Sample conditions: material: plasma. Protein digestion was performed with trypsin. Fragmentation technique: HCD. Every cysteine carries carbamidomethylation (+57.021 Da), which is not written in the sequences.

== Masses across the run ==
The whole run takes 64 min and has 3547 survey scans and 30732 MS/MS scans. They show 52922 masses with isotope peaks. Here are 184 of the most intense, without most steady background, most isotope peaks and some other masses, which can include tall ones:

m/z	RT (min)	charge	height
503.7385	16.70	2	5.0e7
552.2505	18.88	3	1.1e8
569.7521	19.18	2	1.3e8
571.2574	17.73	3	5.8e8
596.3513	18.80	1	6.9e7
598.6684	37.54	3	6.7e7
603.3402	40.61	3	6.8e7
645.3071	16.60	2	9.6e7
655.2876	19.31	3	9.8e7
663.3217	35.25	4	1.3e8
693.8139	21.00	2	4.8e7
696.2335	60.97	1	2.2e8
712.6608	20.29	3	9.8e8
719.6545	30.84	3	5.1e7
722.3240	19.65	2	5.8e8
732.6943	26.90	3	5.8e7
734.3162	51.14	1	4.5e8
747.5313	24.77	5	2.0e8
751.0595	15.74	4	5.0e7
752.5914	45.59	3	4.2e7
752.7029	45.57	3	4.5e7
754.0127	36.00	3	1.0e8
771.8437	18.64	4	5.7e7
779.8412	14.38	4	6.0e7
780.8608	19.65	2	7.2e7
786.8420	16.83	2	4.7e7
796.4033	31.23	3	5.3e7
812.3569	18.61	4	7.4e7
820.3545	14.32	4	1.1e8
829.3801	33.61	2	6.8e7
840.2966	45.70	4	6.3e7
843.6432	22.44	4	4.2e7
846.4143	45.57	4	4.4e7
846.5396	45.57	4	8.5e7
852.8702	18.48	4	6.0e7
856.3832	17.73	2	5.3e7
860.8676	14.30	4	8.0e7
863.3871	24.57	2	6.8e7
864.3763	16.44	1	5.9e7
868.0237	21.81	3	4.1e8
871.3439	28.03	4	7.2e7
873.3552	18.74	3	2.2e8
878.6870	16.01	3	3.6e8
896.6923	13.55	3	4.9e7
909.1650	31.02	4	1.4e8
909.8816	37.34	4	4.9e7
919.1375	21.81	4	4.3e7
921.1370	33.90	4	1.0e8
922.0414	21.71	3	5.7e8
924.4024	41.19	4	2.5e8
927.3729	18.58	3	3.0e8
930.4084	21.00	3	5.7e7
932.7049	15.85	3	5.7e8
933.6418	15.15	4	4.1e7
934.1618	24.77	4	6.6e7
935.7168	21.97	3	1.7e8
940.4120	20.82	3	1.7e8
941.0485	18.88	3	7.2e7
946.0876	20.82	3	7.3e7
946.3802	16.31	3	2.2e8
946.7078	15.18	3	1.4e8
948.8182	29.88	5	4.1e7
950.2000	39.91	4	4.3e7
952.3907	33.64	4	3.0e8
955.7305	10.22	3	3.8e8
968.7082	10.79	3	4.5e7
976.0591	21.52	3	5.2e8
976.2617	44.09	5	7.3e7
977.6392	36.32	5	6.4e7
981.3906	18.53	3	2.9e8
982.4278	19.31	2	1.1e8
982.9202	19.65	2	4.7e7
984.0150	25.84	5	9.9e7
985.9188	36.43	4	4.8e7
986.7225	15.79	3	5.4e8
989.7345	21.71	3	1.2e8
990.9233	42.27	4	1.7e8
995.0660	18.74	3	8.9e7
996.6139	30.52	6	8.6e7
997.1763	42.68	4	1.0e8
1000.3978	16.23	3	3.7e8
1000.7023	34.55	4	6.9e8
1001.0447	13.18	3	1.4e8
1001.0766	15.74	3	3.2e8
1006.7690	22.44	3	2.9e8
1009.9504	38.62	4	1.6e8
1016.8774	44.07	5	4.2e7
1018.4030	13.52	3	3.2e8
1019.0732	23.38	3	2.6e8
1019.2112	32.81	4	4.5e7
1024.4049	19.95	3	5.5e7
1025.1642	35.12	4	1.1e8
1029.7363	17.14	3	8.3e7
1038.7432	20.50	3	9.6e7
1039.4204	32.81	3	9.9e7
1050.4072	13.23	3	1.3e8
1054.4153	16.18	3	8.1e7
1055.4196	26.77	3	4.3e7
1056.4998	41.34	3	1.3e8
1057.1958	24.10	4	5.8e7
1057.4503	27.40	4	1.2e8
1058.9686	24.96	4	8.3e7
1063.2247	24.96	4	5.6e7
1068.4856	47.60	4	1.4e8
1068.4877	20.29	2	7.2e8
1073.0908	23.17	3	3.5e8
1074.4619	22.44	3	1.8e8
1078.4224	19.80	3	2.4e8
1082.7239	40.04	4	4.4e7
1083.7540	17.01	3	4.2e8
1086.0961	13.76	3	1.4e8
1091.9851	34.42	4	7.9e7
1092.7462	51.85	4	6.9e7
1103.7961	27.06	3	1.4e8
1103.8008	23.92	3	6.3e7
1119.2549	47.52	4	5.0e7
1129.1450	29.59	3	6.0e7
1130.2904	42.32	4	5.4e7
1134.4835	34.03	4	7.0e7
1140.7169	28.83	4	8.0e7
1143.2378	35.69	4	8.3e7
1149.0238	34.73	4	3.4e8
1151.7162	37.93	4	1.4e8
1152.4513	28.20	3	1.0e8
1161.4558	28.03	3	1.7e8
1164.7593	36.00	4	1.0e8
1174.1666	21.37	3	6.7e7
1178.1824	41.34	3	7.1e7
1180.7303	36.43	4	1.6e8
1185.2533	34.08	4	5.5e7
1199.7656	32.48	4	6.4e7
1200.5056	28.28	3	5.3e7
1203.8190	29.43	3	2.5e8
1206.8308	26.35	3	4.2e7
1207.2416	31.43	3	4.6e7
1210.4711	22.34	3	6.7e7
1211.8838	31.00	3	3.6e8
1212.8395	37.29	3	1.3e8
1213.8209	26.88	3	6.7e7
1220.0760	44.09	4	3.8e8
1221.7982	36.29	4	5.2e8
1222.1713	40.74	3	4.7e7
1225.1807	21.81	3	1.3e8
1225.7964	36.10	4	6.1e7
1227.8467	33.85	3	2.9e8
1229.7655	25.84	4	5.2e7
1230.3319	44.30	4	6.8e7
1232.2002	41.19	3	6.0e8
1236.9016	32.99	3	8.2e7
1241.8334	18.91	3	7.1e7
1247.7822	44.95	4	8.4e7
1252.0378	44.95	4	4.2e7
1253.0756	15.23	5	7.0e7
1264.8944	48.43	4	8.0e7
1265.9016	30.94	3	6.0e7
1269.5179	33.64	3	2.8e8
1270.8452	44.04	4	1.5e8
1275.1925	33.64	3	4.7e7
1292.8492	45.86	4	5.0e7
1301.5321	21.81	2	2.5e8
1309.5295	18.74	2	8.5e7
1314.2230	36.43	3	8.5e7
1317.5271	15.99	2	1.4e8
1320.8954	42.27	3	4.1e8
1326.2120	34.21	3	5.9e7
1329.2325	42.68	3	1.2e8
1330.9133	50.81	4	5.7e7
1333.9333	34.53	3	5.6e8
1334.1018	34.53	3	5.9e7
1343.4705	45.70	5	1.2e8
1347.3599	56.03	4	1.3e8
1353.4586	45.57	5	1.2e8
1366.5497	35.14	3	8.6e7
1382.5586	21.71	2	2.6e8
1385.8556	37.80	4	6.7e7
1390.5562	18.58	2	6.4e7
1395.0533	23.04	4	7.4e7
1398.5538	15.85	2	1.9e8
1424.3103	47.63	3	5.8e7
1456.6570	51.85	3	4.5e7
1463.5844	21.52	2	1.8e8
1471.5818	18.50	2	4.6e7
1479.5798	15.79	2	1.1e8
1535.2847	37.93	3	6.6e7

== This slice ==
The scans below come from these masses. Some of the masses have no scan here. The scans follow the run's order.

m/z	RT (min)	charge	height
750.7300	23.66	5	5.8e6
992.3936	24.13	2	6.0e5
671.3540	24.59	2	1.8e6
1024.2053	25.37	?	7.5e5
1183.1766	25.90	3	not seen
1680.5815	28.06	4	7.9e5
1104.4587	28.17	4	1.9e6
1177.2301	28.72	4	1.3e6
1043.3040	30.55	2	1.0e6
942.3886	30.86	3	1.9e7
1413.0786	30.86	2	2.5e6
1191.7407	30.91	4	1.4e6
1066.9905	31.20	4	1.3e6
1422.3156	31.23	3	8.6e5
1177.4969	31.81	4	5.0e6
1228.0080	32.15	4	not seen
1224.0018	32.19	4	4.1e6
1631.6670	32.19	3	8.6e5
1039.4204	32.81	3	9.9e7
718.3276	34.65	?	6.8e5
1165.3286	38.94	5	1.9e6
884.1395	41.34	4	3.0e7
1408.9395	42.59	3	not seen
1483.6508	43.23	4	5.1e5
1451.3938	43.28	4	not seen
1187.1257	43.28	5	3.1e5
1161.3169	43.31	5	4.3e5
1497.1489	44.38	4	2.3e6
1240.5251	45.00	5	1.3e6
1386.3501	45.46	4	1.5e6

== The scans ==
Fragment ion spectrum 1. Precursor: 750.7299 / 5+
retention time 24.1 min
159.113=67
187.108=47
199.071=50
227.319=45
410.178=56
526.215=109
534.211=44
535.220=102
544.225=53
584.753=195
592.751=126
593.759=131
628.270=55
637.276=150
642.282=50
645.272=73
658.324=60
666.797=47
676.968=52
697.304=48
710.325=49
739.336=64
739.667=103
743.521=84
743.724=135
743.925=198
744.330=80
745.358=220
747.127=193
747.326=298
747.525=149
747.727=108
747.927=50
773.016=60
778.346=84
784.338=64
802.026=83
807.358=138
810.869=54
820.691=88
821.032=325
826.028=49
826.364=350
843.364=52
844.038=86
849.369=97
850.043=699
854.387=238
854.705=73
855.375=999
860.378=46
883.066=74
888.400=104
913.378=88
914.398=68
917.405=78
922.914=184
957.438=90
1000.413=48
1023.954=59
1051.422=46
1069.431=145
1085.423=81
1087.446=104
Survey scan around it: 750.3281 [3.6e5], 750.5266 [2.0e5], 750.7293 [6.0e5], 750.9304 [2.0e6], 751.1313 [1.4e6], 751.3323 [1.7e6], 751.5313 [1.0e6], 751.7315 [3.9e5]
Top hit: NAGNAEDPHTETQQPEATAAATSNPSSMTDTPGNPAAP via the M+1 peak
Estimated confidence: very low
Next best: NAGNAEDPHTETQQPEATAAATSN(+0.98)PSSMTDTPGNPAAP, very low; NAGNAEDPHTETQQPEATAAATSNPSSMTDTPGN(+0.98)PAAP, very low
Either deamidation, or the instrument picked a heavier isotope.
Assigned peaks (first sequence): y2 at 187.108; b5-18 at 410.178; precursor-17^5+ at 747.127; b14^2+ at 747.326; b16^2+ at 860.378

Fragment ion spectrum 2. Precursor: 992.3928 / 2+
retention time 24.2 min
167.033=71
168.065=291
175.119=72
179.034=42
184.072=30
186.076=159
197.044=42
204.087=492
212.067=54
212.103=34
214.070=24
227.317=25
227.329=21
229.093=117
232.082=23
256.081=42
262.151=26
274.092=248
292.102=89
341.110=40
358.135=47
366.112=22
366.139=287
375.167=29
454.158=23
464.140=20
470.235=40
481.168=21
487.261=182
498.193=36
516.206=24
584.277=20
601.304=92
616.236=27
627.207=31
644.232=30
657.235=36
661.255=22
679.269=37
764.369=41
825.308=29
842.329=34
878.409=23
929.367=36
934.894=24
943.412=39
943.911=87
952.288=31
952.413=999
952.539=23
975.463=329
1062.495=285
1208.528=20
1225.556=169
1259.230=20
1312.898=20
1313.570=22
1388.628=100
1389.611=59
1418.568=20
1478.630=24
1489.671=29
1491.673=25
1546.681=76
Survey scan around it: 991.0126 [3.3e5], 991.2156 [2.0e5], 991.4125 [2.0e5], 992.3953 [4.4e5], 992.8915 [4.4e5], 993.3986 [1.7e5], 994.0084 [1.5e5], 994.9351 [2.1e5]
Top hit: NNEGT(+79.97)YYSPNYNPQSR
Estimated confidence: high
Assigned peaks: y1 at 175.119; b2-17 at 212.067; b2 at 229.093; y2 at 262.151; b3-17 at 341.110; b3 at 358.135; int PNY at 375.167; y4-17 at 470.235; y4 at 487.261; b5-98 at 498.193; y5-17 at 584.277; y5 at 601.304; b6-98 at 661.255; y6 at 764.369; y7 at 878.409; precursor-98^2+ at 943.412; y8 at 975.463; y9 at 1062.495; y10-17 at 1208.528; y10 at 1225.556; y11 at 1388.628

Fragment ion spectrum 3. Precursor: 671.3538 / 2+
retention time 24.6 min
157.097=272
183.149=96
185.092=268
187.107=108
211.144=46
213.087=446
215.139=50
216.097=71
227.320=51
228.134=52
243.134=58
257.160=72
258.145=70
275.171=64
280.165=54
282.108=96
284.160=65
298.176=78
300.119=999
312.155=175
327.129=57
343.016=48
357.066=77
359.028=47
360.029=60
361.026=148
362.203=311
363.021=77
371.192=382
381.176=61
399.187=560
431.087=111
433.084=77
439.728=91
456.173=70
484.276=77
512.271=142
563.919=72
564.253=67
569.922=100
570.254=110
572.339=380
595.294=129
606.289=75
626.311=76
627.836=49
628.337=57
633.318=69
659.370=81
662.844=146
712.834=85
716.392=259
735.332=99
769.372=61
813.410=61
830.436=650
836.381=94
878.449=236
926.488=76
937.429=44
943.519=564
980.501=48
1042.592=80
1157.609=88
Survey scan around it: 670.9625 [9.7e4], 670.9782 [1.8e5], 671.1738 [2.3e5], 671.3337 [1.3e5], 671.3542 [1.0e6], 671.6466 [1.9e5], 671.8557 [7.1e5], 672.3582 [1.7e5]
Top hit: SPDVINGSPISQK
Estimated confidence: very high
Assigned peaks: a2 at 157.097; int PI-28 at 183.149; b2 at 185.092; int PI at 211.144; int PD at 213.087; int SQ at 216.097; int IN at 228.134; y2-18 at 257.160; y2-17 at 258.145; y2 at 275.171; int SPI-18 at 280.165; b3-18 at 282.108; int SPI at 298.176; b3 at 300.119; int PDV at 312.155; y3 at 362.203; a4 at 371.192; b4-18 at 381.176; b4 at 399.187; a5 at 484.276; b5 at 512.271; y5 at 572.339; b6 at 626.311; y12^2+ at 627.836; y12^2+ 13C at 628.337; y6 at 659.370; precursor-17^2+ at 662.844; y7 at 716.392; y8-17 at 813.410; y8 at 830.436; y9-17 at 926.488; y9 at 943.519; b10 at 980.501; y10 at 1042.592; y11 at 1157.609

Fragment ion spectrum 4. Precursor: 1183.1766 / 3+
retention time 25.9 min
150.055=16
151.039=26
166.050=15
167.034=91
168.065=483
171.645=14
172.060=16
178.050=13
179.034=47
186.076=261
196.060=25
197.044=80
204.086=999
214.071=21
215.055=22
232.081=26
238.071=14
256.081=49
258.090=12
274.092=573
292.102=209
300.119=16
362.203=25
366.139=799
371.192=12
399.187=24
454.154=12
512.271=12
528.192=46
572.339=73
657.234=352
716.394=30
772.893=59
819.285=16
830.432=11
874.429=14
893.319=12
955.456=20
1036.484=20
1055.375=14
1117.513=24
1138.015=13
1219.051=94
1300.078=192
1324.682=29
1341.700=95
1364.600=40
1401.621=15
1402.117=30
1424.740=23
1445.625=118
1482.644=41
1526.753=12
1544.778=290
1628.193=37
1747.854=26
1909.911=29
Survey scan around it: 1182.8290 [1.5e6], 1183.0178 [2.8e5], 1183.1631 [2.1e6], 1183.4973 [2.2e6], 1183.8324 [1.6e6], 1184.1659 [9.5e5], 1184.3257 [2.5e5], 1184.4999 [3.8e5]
Top hit: SPDVINGSPISQK plus an N-glycan near 2206 Da; its composition is open
Estimated confidence: high
Assigned peaks: HexNAc-2H2O at 168.065; HexNAc-H2O at 186.076; HexNAc at 204.086; NeuAc-H2O at 274.092; NeuAc at 292.102; b3 at 300.119; y3 at 362.203; HexHexNAc at 366.139; a4 at 371.192; b4 at 399.187; b5 at 512.271; Hex2HexNAc at 528.192; y5 at 572.339; HexHexNAcNeuAc at 657.234; y7 at 716.394; Y1^2+ at 772.893; y8 at 830.432; Y2^2+ at 874.429; Y3^2+ at 955.456; Y4^2+ at 1036.484; Y5^2+ at 1117.513; Y0 at 1341.700; Y1 at 1544.778; Y2 at 1747.854; Y3 at 1909.911

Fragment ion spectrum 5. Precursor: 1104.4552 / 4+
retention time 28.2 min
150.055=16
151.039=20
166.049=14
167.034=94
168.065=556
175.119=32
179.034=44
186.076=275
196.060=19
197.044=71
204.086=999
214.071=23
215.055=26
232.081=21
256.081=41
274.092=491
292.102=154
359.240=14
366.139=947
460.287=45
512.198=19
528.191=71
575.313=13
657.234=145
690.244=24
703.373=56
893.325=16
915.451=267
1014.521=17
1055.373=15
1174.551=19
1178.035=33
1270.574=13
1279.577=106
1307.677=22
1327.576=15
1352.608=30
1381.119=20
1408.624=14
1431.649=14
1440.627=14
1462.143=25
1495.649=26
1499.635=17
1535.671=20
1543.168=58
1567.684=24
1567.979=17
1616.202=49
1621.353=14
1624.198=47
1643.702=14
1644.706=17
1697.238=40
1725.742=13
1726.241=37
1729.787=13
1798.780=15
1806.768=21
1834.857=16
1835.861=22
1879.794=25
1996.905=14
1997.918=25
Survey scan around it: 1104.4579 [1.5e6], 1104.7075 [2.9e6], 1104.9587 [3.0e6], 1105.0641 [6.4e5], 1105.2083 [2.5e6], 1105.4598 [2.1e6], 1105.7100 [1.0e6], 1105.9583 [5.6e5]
Top hit: GLTFQQN(+2059.73)ASSM(+15.99)CVPDQDTAIR
Estimated confidence: high
Assigned peaks: HexNAc-2H2O at 168.065; y1 at 175.119; HexNAc-H2O at 186.076; HexNAc at 204.086; NeuAc-H2O at 274.092; NeuAc at 292.102; y3 at 359.240; HexHexNAc at 366.139; y4 at 460.287; HexHexNAcFuc at 512.198; Hex2HexNAc at 528.191; y5 at 575.313; HexHexNAcNeuAc at 657.234; y6 at 703.373; y8 at 915.451; y9 at 1014.521; y10 at 1174.551; Y0^2+ at 1178.035; Y1^2+ at 1279.577; Y1+Fuc^2+ at 1352.608; Y2^2+ at 1381.119; y12 at 1408.624; y13-64 at 1431.649; b13 at 1440.627; Y3^2+ at 1462.143; y13 at 1495.649; Y4^2+ at 1543.168; Y5^2+ at 1624.198

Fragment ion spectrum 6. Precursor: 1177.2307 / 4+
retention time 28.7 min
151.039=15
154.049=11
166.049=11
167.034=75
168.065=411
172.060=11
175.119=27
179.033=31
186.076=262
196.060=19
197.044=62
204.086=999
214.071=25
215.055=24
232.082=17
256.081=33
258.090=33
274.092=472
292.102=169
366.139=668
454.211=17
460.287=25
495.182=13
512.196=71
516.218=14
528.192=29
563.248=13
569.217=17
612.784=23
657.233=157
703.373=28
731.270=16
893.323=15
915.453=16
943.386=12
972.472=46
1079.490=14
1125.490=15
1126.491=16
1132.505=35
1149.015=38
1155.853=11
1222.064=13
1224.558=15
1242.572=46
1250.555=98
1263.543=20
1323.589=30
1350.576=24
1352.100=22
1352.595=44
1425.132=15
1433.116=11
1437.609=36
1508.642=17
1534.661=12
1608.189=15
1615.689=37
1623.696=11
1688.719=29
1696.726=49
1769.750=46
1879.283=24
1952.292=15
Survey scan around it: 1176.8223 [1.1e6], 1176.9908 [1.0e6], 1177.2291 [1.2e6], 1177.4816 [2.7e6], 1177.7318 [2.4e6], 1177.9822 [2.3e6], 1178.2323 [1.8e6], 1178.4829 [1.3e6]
Top hit: no confident match

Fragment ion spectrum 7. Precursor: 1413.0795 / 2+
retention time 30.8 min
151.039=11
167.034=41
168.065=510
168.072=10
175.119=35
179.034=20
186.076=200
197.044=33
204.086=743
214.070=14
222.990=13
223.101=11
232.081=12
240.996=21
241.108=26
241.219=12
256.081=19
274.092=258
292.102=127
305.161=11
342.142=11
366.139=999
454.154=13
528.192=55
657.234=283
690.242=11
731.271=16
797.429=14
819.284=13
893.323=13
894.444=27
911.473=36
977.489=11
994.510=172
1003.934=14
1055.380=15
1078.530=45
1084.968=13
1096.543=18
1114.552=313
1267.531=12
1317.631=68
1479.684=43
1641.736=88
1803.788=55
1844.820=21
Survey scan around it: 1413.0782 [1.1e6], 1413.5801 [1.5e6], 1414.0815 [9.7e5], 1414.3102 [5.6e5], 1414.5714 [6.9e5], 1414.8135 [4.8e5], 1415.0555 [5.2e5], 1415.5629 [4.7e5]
Top hit: N(+1913.68)GSLFAFR
Estimated confidence: high
Assigned peaks: HexNAc-2H2O at 168.065; y1 at 175.119; HexNAc-H2O at 186.076; HexNAc at 204.086; NeuAc-H2O at 274.092; NeuAc at 292.102; y2-17 at 305.161; HexHexNAc at 366.139; Hex2HexNAc at 528.192; HexHexNAcNeuAc at 657.234; y7 at 797.429; Y0 at 911.473; Y1 at 1114.552; Y2 at 1317.631; Y3 at 1479.684; Y4 at 1641.736; Y5 at 1803.788

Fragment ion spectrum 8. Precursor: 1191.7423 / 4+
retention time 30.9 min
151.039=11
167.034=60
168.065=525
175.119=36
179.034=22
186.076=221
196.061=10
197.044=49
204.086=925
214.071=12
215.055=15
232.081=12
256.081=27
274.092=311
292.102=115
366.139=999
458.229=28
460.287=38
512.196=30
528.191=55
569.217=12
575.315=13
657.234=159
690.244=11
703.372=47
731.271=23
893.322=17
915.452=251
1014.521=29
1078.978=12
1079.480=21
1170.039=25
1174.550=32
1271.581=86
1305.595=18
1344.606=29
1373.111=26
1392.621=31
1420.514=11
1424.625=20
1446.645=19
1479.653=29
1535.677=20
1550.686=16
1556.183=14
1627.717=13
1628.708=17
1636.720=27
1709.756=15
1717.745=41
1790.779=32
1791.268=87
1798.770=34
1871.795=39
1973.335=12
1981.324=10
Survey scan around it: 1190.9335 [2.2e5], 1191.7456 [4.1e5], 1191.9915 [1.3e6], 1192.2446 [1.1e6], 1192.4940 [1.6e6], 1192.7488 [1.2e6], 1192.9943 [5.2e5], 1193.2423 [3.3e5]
Top hit: GLTFQQN(+2424.87)ASSMCVPDQDTAIR
Estimated confidence: high
Assigned peaks: HexNAc-2H2O at 168.065; y1 at 175.119; HexNAc-H2O at 186.076; HexNAc at 204.086; NeuAc-H2O at 274.092; NeuAc at 292.102; HexHexNAc at 366.139; y8^2+ at 458.229; y4 at 460.287; HexHexNAcFuc at 512.196; Hex2HexNAc at 528.191; y5 at 575.315; HexHexNAcNeuAc at 657.234; y6 at 703.372; y8 at 915.452; y9 at 1014.521; Y0^2+ at 1170.039; y10 at 1174.550; Y1^2+ at 1271.581; y11 at 1305.595; Y1+Fuc^2+ at 1344.606; Y2^2+ at 1373.111; y12 at 1392.621; b13 at 1424.625; y13 at 1479.653; y14 at 1550.686; b15 at 1636.720

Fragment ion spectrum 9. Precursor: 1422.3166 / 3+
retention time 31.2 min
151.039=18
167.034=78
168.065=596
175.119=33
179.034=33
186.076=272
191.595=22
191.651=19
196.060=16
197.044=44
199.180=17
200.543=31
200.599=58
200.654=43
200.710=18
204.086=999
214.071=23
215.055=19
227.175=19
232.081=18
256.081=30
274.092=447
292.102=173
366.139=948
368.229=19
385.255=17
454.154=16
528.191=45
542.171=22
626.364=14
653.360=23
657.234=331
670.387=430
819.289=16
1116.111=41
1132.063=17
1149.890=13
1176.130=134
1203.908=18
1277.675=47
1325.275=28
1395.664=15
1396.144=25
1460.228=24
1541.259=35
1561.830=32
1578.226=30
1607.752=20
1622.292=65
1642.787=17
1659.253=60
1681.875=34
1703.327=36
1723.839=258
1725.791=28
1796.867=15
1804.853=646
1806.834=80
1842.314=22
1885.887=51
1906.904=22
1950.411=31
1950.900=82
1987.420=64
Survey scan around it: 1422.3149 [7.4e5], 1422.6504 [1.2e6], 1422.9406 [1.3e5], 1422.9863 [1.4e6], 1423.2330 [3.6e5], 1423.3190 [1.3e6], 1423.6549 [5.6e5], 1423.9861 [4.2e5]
Top hit: IIVPLNNREN(+2116.76)ISDPTSPLR
Estimated confidence: high
Assigned peaks: HexNAc-2H2O at 168.065; y1 at 175.119; HexNAc-H2O at 186.076; a2 at 199.180; HexNAc at 204.086; b2 at 227.175; NeuAc-H2O at 274.092; NeuAc at 292.102; HexHexNAc at 366.139; y3-17 at 368.229; y3 at 385.255; Hex2HexNAc at 528.191; y6-17 at 653.360; HexHexNAcNeuAc at 657.234; y6 at 670.387; Y1^2+ at 1176.130; Y2^2+ at 1277.675

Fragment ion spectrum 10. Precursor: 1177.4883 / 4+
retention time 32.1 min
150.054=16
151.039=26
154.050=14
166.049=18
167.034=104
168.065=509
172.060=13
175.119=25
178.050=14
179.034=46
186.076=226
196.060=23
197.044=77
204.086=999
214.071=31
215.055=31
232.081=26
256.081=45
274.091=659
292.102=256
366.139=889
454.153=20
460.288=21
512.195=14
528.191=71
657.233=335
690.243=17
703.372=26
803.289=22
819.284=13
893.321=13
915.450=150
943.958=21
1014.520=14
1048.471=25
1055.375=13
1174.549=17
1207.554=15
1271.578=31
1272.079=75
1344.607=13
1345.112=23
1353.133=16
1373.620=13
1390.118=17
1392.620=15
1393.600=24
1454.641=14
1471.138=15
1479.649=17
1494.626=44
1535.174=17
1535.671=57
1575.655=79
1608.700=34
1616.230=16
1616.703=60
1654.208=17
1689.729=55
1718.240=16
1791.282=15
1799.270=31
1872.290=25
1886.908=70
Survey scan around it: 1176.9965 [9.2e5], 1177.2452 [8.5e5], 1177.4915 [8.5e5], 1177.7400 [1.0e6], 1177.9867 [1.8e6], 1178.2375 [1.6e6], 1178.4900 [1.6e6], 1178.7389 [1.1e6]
Top hit: GLTFQQNASSMCVPDQDTAIR plus an N-glycan near 2368 Da; its composition is open
Estimated confidence: high
Assigned peaks: HexNAc-2H2O at 168.065; y1 at 175.119; HexNAc-H2O at 186.076; HexNAc at 204.086; NeuAc-H2O at 274.091; NeuAc at 292.102; HexHexNAc at 366.139; y4 at 460.288; HexHexNAcFuc at 512.195; Hex2HexNAc at 528.191; HexHexNAcNeuAc at 657.233; y6 at 703.372; y8 at 915.450; y9 at 1014.520; y10 at 1174.549; Y1^2+ at 1271.578; Y1^2+ 13C at 1272.079; Y1+Fuc^2+ at 1344.607; Y1+Fuc^2+ 13C at 1345.112; y12 at 1392.620; y13 at 1479.649; Y4^2+ at 1535.174; Y4^2+ 13C at 1535.671

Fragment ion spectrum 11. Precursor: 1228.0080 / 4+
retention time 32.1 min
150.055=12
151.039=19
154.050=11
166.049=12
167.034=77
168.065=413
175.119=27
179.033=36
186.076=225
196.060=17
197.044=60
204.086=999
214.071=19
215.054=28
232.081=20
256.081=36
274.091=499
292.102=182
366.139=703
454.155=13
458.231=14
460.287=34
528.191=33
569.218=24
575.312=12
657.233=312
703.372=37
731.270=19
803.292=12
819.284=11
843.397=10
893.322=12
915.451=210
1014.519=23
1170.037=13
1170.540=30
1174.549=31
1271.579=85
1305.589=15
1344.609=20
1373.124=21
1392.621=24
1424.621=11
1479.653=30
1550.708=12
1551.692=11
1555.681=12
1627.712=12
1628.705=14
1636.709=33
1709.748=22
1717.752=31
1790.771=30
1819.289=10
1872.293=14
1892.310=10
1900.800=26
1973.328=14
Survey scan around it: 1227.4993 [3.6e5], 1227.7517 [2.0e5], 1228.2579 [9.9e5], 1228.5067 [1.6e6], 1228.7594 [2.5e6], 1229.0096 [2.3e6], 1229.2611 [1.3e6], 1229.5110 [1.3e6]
Top hit: GLTFQQNASSMCVPDQDTAIR, glycosylated (about 2570 Da of glycan, composition uncertain)
Estimated confidence: high
Assigned peaks: HexNAc-2H2O at 168.065; y1 at 175.119; HexNAc-H2O at 186.076; HexNAc at 204.086; NeuAc-H2O at 274.091; NeuAc at 292.102; HexHexNAc at 366.139; y8^2+ at 458.231; y4 at 460.287; Hex2HexNAc at 528.191; y5 at 575.312; HexHexNAcNeuAc at 657.233; y6 at 703.372; b8-17 at 843.397; y8 at 915.451; y9 at 1014.519; Y0^2+ at 1170.037; Y0^2+ 13C at 1170.540; y10 at 1174.549; Y1^2+ at 1271.579; y11 at 1305.589; Y2^2+ at 1373.124; y12 at 1392.621; b13 at 1424.621; y13 at 1479.653; b15 at 1636.709

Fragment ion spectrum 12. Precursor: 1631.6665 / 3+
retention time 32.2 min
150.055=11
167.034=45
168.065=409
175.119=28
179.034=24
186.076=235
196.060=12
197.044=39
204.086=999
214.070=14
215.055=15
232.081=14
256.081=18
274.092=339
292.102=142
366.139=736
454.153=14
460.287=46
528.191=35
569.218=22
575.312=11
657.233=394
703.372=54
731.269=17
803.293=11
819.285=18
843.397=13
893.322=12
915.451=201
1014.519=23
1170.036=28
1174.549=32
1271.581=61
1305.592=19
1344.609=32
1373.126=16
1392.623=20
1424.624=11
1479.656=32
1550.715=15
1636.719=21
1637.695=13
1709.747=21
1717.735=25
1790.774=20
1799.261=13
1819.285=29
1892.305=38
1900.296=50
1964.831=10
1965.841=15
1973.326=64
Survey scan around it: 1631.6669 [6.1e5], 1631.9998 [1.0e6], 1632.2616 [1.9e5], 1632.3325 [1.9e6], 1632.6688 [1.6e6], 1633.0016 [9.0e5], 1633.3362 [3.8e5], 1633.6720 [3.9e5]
Top hit: GLTFQQN(+2553.91)ASSMCVPDQDTAIR
Estimated confidence: high
Assigned peaks: HexNAc-2H2O at 168.065; y1 at 175.119; HexNAc-H2O at 186.076; HexNAc at 204.086; NeuAc-H2O at 274.092; NeuAc at 292.102; HexHexNAc at 366.139; y4 at 460.287; Hex2HexNAc at 528.191; y5 at 575.312; HexHexNAcNeuAc at 657.233; y6 at 703.372; b8-17 at 843.397; y8 at 915.451; y9 at 1014.519; Y0^2+ at 1170.036; y10 at 1174.549; Y1^2+ at 1271.581; y11 at 1305.592; Y1+Fuc^2+ at 1344.609; Y2^2+ at 1373.126; y12 at 1392.623; b13 at 1424.624; y13 at 1479.656; b15 at 1636.719

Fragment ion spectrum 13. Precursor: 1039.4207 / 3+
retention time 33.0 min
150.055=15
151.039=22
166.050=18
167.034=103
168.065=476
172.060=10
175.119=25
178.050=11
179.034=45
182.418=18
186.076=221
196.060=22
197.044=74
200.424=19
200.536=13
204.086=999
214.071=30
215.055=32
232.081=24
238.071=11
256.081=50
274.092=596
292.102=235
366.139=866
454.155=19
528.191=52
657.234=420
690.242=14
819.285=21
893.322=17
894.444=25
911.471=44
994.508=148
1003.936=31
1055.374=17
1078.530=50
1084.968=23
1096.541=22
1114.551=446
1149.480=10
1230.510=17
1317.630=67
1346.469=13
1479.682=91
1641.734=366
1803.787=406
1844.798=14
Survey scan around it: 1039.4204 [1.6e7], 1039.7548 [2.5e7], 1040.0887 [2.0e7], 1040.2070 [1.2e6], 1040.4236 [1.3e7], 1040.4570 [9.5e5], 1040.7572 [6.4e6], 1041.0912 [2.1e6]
Top hit: no reliable match

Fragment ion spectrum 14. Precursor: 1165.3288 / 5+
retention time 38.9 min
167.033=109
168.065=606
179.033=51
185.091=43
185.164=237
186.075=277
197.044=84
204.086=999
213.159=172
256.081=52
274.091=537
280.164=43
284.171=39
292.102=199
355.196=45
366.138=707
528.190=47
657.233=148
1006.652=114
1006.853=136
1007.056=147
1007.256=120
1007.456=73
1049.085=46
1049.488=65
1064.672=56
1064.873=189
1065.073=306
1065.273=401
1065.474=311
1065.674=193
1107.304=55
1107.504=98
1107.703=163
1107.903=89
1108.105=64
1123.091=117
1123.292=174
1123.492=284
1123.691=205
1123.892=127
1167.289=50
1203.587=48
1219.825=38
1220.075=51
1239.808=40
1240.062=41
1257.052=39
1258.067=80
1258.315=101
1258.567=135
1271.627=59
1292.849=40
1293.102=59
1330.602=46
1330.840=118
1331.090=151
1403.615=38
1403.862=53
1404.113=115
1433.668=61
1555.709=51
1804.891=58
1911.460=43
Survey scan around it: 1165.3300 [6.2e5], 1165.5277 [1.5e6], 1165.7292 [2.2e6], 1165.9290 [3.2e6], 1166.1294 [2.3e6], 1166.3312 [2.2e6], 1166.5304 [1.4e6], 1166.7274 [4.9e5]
Top hit: unknown

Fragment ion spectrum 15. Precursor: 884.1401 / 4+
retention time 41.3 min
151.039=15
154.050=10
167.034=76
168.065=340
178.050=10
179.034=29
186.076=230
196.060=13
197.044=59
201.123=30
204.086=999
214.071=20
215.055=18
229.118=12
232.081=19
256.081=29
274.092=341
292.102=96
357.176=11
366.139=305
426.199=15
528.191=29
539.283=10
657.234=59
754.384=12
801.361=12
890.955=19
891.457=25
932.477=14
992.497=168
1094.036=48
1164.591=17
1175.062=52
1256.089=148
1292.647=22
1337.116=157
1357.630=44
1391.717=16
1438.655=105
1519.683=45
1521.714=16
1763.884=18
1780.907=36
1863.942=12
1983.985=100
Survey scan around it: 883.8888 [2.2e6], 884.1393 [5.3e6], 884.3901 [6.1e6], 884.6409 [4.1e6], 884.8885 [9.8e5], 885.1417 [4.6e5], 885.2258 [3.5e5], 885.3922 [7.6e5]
Top hit: DLQSLEDILHQVEN(+1751.62)K via the M+1 peak
Estimated confidence: high
Assigned peaks: HexNAc-2H2O at 168.065; HexNAc-H2O at 186.076; a2 at 201.123; HexNAc at 204.086; b2 at 229.118; NeuAc-H2O at 274.092; NeuAc at 292.102; b3 at 357.176; HexHexNAc at 366.139; b4-18 at 426.199; Hex2HexNAc at 528.191; b5-18 at 539.283; HexHexNAcNeuAc at 657.234; y6 at 754.384; b7 at 801.361; Y0^2+ at 890.955; Y0^2+ 13C at 891.457; Y1^2+ at 992.497; Y2^2+ at 1094.036; b10 at 1164.591; Y3^2+ at 1175.062; Y4^2+ at 1256.089; b11 at 1292.647; Y5^2+ at 1337.116; b12 at 1391.717; Y0 at 1780.907; Y1 at 1983.985

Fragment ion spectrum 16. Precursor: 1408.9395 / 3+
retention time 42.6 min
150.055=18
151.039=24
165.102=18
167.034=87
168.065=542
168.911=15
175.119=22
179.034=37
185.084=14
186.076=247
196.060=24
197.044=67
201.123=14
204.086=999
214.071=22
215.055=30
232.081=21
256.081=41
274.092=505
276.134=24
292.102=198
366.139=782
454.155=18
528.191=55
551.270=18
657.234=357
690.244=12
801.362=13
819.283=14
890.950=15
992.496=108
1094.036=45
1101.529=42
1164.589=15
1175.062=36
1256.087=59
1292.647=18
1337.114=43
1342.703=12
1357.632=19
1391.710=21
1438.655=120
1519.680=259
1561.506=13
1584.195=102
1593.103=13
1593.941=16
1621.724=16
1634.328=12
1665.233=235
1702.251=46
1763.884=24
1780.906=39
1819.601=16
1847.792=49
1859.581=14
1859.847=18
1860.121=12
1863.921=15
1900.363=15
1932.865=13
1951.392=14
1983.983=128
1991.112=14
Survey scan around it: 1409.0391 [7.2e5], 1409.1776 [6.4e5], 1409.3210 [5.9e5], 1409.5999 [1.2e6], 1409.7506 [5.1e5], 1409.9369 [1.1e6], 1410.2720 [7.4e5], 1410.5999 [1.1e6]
Top hit: DLQSLEDILHQVENK carrying about 2442 Da of N-glycan of unsettled composition, taking the precursor as the M+2 isotope peak
Estimated confidence: high
Assigned peaks: HexNAc-2H2O at 168.065; HexNAc-H2O at 186.076; a2 at 201.123; HexNAc at 204.086; HexHexNAc at 366.139; Hex2HexNAc at 528.191; b7 at 801.362; Y0^2+ at 890.950; Y1^2+ at 992.496; Y2^2+ at 1094.036; b10 at 1164.589; Y3^2+ at 1175.062; Y4^2+ at 1256.087; b11 at 1292.647; Y5^2+ at 1337.114; b12 at 1391.710; Y0 at 1780.906; Y1 at 1983.983

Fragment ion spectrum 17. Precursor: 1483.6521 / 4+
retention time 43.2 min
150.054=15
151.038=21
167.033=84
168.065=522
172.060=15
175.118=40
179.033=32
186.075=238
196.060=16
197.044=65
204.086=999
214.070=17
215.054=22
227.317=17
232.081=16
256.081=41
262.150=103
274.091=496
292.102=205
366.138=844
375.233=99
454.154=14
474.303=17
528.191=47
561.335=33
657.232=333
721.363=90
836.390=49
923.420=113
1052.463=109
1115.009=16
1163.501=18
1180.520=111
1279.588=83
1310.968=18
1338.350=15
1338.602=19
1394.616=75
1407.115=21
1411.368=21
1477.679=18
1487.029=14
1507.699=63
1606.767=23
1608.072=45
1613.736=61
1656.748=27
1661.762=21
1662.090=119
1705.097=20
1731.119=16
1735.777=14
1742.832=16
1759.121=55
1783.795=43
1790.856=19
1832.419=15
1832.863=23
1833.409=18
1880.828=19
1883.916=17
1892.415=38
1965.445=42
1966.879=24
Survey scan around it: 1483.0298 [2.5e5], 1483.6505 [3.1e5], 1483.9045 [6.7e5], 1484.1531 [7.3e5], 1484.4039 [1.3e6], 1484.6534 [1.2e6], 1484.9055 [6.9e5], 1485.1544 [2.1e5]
Top hit: IADAHLDRVEN(+2350.83)TTVYYLVLDVQESDCSVLSR
Estimated confidence: high
Assigned peaks: HexNAc-2H2O at 168.065; y1 at 175.118; HexNAc-H2O at 186.075; HexNAc at 204.086; y2 at 262.150; NeuAc-H2O at 274.091; NeuAc at 292.102; HexHexNAc at 366.138; y3 at 375.233; y4 at 474.303; Hex2HexNAc at 528.191; y5 at 561.335; HexHexNAcNeuAc at 657.232; y6 at 721.363; y7 at 836.390; y8 at 923.420; y9 at 1052.463; y10-17 at 1163.501; y10 at 1180.520; y11 at 1279.588; y12 at 1394.616; y13 at 1507.699; y14 at 1606.767; Y1^2+ at 1892.415; Y1+Fuc^2+ at 1965.445

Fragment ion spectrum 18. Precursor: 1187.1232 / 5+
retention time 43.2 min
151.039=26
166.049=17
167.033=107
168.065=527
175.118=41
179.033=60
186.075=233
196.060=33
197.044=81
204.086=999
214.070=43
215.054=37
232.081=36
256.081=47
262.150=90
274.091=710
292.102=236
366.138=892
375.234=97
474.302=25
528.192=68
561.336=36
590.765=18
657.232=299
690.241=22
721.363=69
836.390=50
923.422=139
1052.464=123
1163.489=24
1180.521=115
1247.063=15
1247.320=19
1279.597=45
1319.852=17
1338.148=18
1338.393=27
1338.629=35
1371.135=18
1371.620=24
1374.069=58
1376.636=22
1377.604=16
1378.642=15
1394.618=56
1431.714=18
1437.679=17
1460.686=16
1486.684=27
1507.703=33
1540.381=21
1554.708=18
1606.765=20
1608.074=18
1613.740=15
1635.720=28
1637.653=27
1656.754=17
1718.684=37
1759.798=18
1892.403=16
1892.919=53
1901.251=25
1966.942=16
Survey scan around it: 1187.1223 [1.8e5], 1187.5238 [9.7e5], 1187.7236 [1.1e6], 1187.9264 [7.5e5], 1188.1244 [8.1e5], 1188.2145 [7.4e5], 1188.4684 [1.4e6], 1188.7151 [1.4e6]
Top hit: IADAHLDRVEN(+2350.83)TTVYYLVLDVQESDCSVLSR
Estimated confidence: high
Assigned peaks: HexNAc-2H2O at 168.065; y1 at 175.118; HexNAc-H2O at 186.075; HexNAc at 204.086; y2 at 262.150; NeuAc-H2O at 274.091; NeuAc at 292.102; HexHexNAc at 366.138; y3 at 375.234; y4 at 474.302; Hex2HexNAc at 528.192; y5 at 561.336; y10^2+ at 590.765; HexHexNAcNeuAc at 657.232; y6 at 721.363; y7 at 836.390; y8 at 923.422; y9 at 1052.464; y10-17 at 1163.489; y10 at 1180.521; y11 at 1279.597; y12 at 1394.618; Y4^3+ at 1437.679; y13 at 1507.703; y14 at 1606.765; Y1^2+ at 1892.403; Y1^2+ 13C at 1892.919

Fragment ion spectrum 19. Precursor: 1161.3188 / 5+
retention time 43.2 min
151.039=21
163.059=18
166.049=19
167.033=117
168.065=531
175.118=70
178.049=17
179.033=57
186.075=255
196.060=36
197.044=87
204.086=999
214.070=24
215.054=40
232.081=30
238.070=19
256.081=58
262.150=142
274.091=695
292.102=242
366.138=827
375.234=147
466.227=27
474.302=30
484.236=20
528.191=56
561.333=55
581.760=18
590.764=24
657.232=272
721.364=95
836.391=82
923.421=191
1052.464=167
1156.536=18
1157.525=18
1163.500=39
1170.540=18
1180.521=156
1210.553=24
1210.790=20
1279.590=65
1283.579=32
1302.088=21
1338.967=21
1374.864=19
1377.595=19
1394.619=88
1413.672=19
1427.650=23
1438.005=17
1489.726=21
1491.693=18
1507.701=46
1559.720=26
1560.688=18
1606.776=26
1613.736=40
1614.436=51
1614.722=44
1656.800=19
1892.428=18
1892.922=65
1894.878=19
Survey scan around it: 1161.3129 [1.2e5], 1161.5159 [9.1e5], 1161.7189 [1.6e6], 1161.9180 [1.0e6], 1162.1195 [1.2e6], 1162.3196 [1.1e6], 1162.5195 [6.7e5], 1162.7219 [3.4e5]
Top hit: IADAHLDRVENTTVYYLVLDVQESDCSVLSR with an N-glycan of about 2222 Da, composition not settled
Estimated confidence: high
Assigned peaks: HexNAc-2H2O at 168.065; y1 at 175.118; HexNAc-H2O at 186.075; HexNAc at 204.086; y2 at 262.150; NeuAc-H2O at 274.091; NeuAc at 292.102; HexHexNAc at 366.138; y3 at 375.234; y4 at 474.302; Hex2HexNAc at 528.191; y5 at 561.333; y10-18^2+ at 581.760; y10^2+ at 590.764; HexHexNAcNeuAc at 657.232; y6 at 721.364; y7 at 836.391; y8 at 923.421; y9 at 1052.464; y10-17 at 1163.500; y10 at 1180.521; y11 at 1279.590; y12-17 at 1377.595; y12 at 1394.619; Y5^3+ at 1491.693; y13 at 1507.701; y14 at 1606.776; Y1^2+ at 1892.428; Y1^2+ 13C at 1892.922

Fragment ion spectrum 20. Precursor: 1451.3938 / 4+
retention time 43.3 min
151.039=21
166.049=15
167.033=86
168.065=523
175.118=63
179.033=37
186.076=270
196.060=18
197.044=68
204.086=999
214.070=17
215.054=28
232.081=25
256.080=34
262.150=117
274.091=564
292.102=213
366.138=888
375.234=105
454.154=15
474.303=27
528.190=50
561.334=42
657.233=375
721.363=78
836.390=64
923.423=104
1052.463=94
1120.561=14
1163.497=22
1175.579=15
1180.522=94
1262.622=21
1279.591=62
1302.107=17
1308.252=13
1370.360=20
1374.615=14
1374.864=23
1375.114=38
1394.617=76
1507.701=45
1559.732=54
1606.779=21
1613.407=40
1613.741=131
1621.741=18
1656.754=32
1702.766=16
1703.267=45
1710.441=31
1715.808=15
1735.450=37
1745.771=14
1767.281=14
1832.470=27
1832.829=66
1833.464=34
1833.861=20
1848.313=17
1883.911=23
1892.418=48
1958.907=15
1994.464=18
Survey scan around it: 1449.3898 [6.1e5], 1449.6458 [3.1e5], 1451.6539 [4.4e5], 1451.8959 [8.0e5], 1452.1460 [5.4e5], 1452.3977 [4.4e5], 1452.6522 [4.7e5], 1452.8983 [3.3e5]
Top hit: no peptide assigned

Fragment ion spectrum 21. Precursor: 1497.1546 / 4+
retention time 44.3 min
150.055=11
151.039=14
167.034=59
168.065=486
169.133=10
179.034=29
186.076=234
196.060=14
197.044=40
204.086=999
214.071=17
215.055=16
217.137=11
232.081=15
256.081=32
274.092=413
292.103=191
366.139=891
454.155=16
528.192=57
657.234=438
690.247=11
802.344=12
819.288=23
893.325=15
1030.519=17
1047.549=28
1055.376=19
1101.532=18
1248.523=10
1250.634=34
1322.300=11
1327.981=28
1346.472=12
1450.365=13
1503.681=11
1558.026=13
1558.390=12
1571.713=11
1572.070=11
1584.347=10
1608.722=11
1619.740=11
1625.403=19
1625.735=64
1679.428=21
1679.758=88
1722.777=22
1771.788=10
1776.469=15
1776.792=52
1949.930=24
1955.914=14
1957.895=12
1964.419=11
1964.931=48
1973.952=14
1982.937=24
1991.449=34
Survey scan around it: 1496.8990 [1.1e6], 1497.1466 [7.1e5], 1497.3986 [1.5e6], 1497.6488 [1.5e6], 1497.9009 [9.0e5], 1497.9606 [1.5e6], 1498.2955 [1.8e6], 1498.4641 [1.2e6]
Top hit: no reliable match

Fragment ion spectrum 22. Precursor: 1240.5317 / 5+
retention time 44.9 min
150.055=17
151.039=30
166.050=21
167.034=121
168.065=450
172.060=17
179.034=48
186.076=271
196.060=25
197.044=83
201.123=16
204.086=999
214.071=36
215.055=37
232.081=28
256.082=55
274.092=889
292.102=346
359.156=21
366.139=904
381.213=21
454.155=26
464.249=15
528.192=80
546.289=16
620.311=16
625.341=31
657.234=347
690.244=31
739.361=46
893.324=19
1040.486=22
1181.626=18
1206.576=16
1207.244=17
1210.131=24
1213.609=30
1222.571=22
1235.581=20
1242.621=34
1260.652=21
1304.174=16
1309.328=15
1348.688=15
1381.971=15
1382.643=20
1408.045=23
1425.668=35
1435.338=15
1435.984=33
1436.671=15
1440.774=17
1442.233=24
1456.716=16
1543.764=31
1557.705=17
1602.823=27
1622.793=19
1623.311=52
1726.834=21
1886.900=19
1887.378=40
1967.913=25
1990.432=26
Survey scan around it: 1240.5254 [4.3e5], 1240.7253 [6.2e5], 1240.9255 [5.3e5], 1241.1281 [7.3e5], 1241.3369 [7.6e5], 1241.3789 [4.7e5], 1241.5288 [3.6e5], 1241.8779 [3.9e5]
Top hit: unknown

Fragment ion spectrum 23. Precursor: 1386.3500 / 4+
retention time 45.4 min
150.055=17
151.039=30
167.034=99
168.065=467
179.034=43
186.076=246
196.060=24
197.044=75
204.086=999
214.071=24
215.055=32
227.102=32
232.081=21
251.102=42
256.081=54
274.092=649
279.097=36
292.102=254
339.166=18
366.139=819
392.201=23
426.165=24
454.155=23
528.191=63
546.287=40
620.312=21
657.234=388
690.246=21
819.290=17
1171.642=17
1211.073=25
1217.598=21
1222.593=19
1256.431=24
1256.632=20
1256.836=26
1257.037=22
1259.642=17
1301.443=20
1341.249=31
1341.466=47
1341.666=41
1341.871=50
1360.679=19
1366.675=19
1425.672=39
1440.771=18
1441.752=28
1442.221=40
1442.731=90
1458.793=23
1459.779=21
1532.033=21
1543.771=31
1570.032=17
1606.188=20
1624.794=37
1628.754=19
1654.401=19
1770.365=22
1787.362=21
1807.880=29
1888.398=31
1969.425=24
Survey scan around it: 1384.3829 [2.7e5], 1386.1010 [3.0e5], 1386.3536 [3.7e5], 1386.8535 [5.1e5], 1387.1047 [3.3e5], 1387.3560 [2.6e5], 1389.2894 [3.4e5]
Top hit: none found

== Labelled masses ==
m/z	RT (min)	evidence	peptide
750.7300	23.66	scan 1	NAGNAEDPHTETQQPEATAAATSNPSSMTDTPGNPAAP via the M+1 peak (only a guess)
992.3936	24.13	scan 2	NNEGT(+79.97)YYSPNYNPQSR
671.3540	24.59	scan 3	SPDVINGSPISQK
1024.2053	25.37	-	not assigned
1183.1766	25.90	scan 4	SPDVINGSPISQK, glycosylated (about 2206 Da of glycan, composition uncertain)
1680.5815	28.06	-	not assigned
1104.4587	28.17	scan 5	GLTFQQN(+2059.73)ASSM(+15.99)CVPDQDTAIR
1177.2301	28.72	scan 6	not assigned
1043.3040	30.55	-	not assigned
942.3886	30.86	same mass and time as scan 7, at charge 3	N(+1913.68)GSLFAFR
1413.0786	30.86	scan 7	N(+1913.68)GSLFAFR
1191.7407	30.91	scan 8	GLTFQQN(+2424.87)ASSMCVPDQDTAIR
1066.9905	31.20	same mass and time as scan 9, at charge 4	IIVPLNNREN(+2116.76)ISDPTSPLR
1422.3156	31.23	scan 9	IIVPLNNREN(+2116.76)ISDPTSPLR
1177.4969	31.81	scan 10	GLTFQQNASSMCVPDQDTAIR carrying about 2368 Da of N-glycan of unsettled composition
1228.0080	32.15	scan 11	GLTFQQNASSMCVPDQDTAIR carrying about 2570 Da of N-glycan of unsettled composition
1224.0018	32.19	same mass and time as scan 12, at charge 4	GLTFQQN(+2553.91)ASSMCVPDQDTAIR
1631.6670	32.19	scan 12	GLTFQQN(+2553.91)ASSMCVPDQDTAIR
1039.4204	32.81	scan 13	not assigned
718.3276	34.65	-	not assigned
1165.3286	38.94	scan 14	not assigned
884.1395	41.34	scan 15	DLQSLEDILHQVEN(+1751.62)K via the M+1 peak
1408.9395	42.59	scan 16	DLQSLEDILHQVENK plus an N-glycan near 2442 Da; its composition is open, taking the precursor as the M+2 isotope peak
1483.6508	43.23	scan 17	IADAHLDRVEN(+2350.83)TTVYYLVLDVQESDCSVLSR
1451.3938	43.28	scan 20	not assigned
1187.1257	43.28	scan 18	IADAHLDRVEN(+2350.83)TTVYYLVLDVQESDCSVLSR
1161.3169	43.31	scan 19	IADAHLDRVENTTVYYLVLDVQESDCSVLSR plus an N-glycan near 2222 Da; its composition is open
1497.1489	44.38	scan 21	not assigned
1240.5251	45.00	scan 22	not assigned
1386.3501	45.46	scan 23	not assigned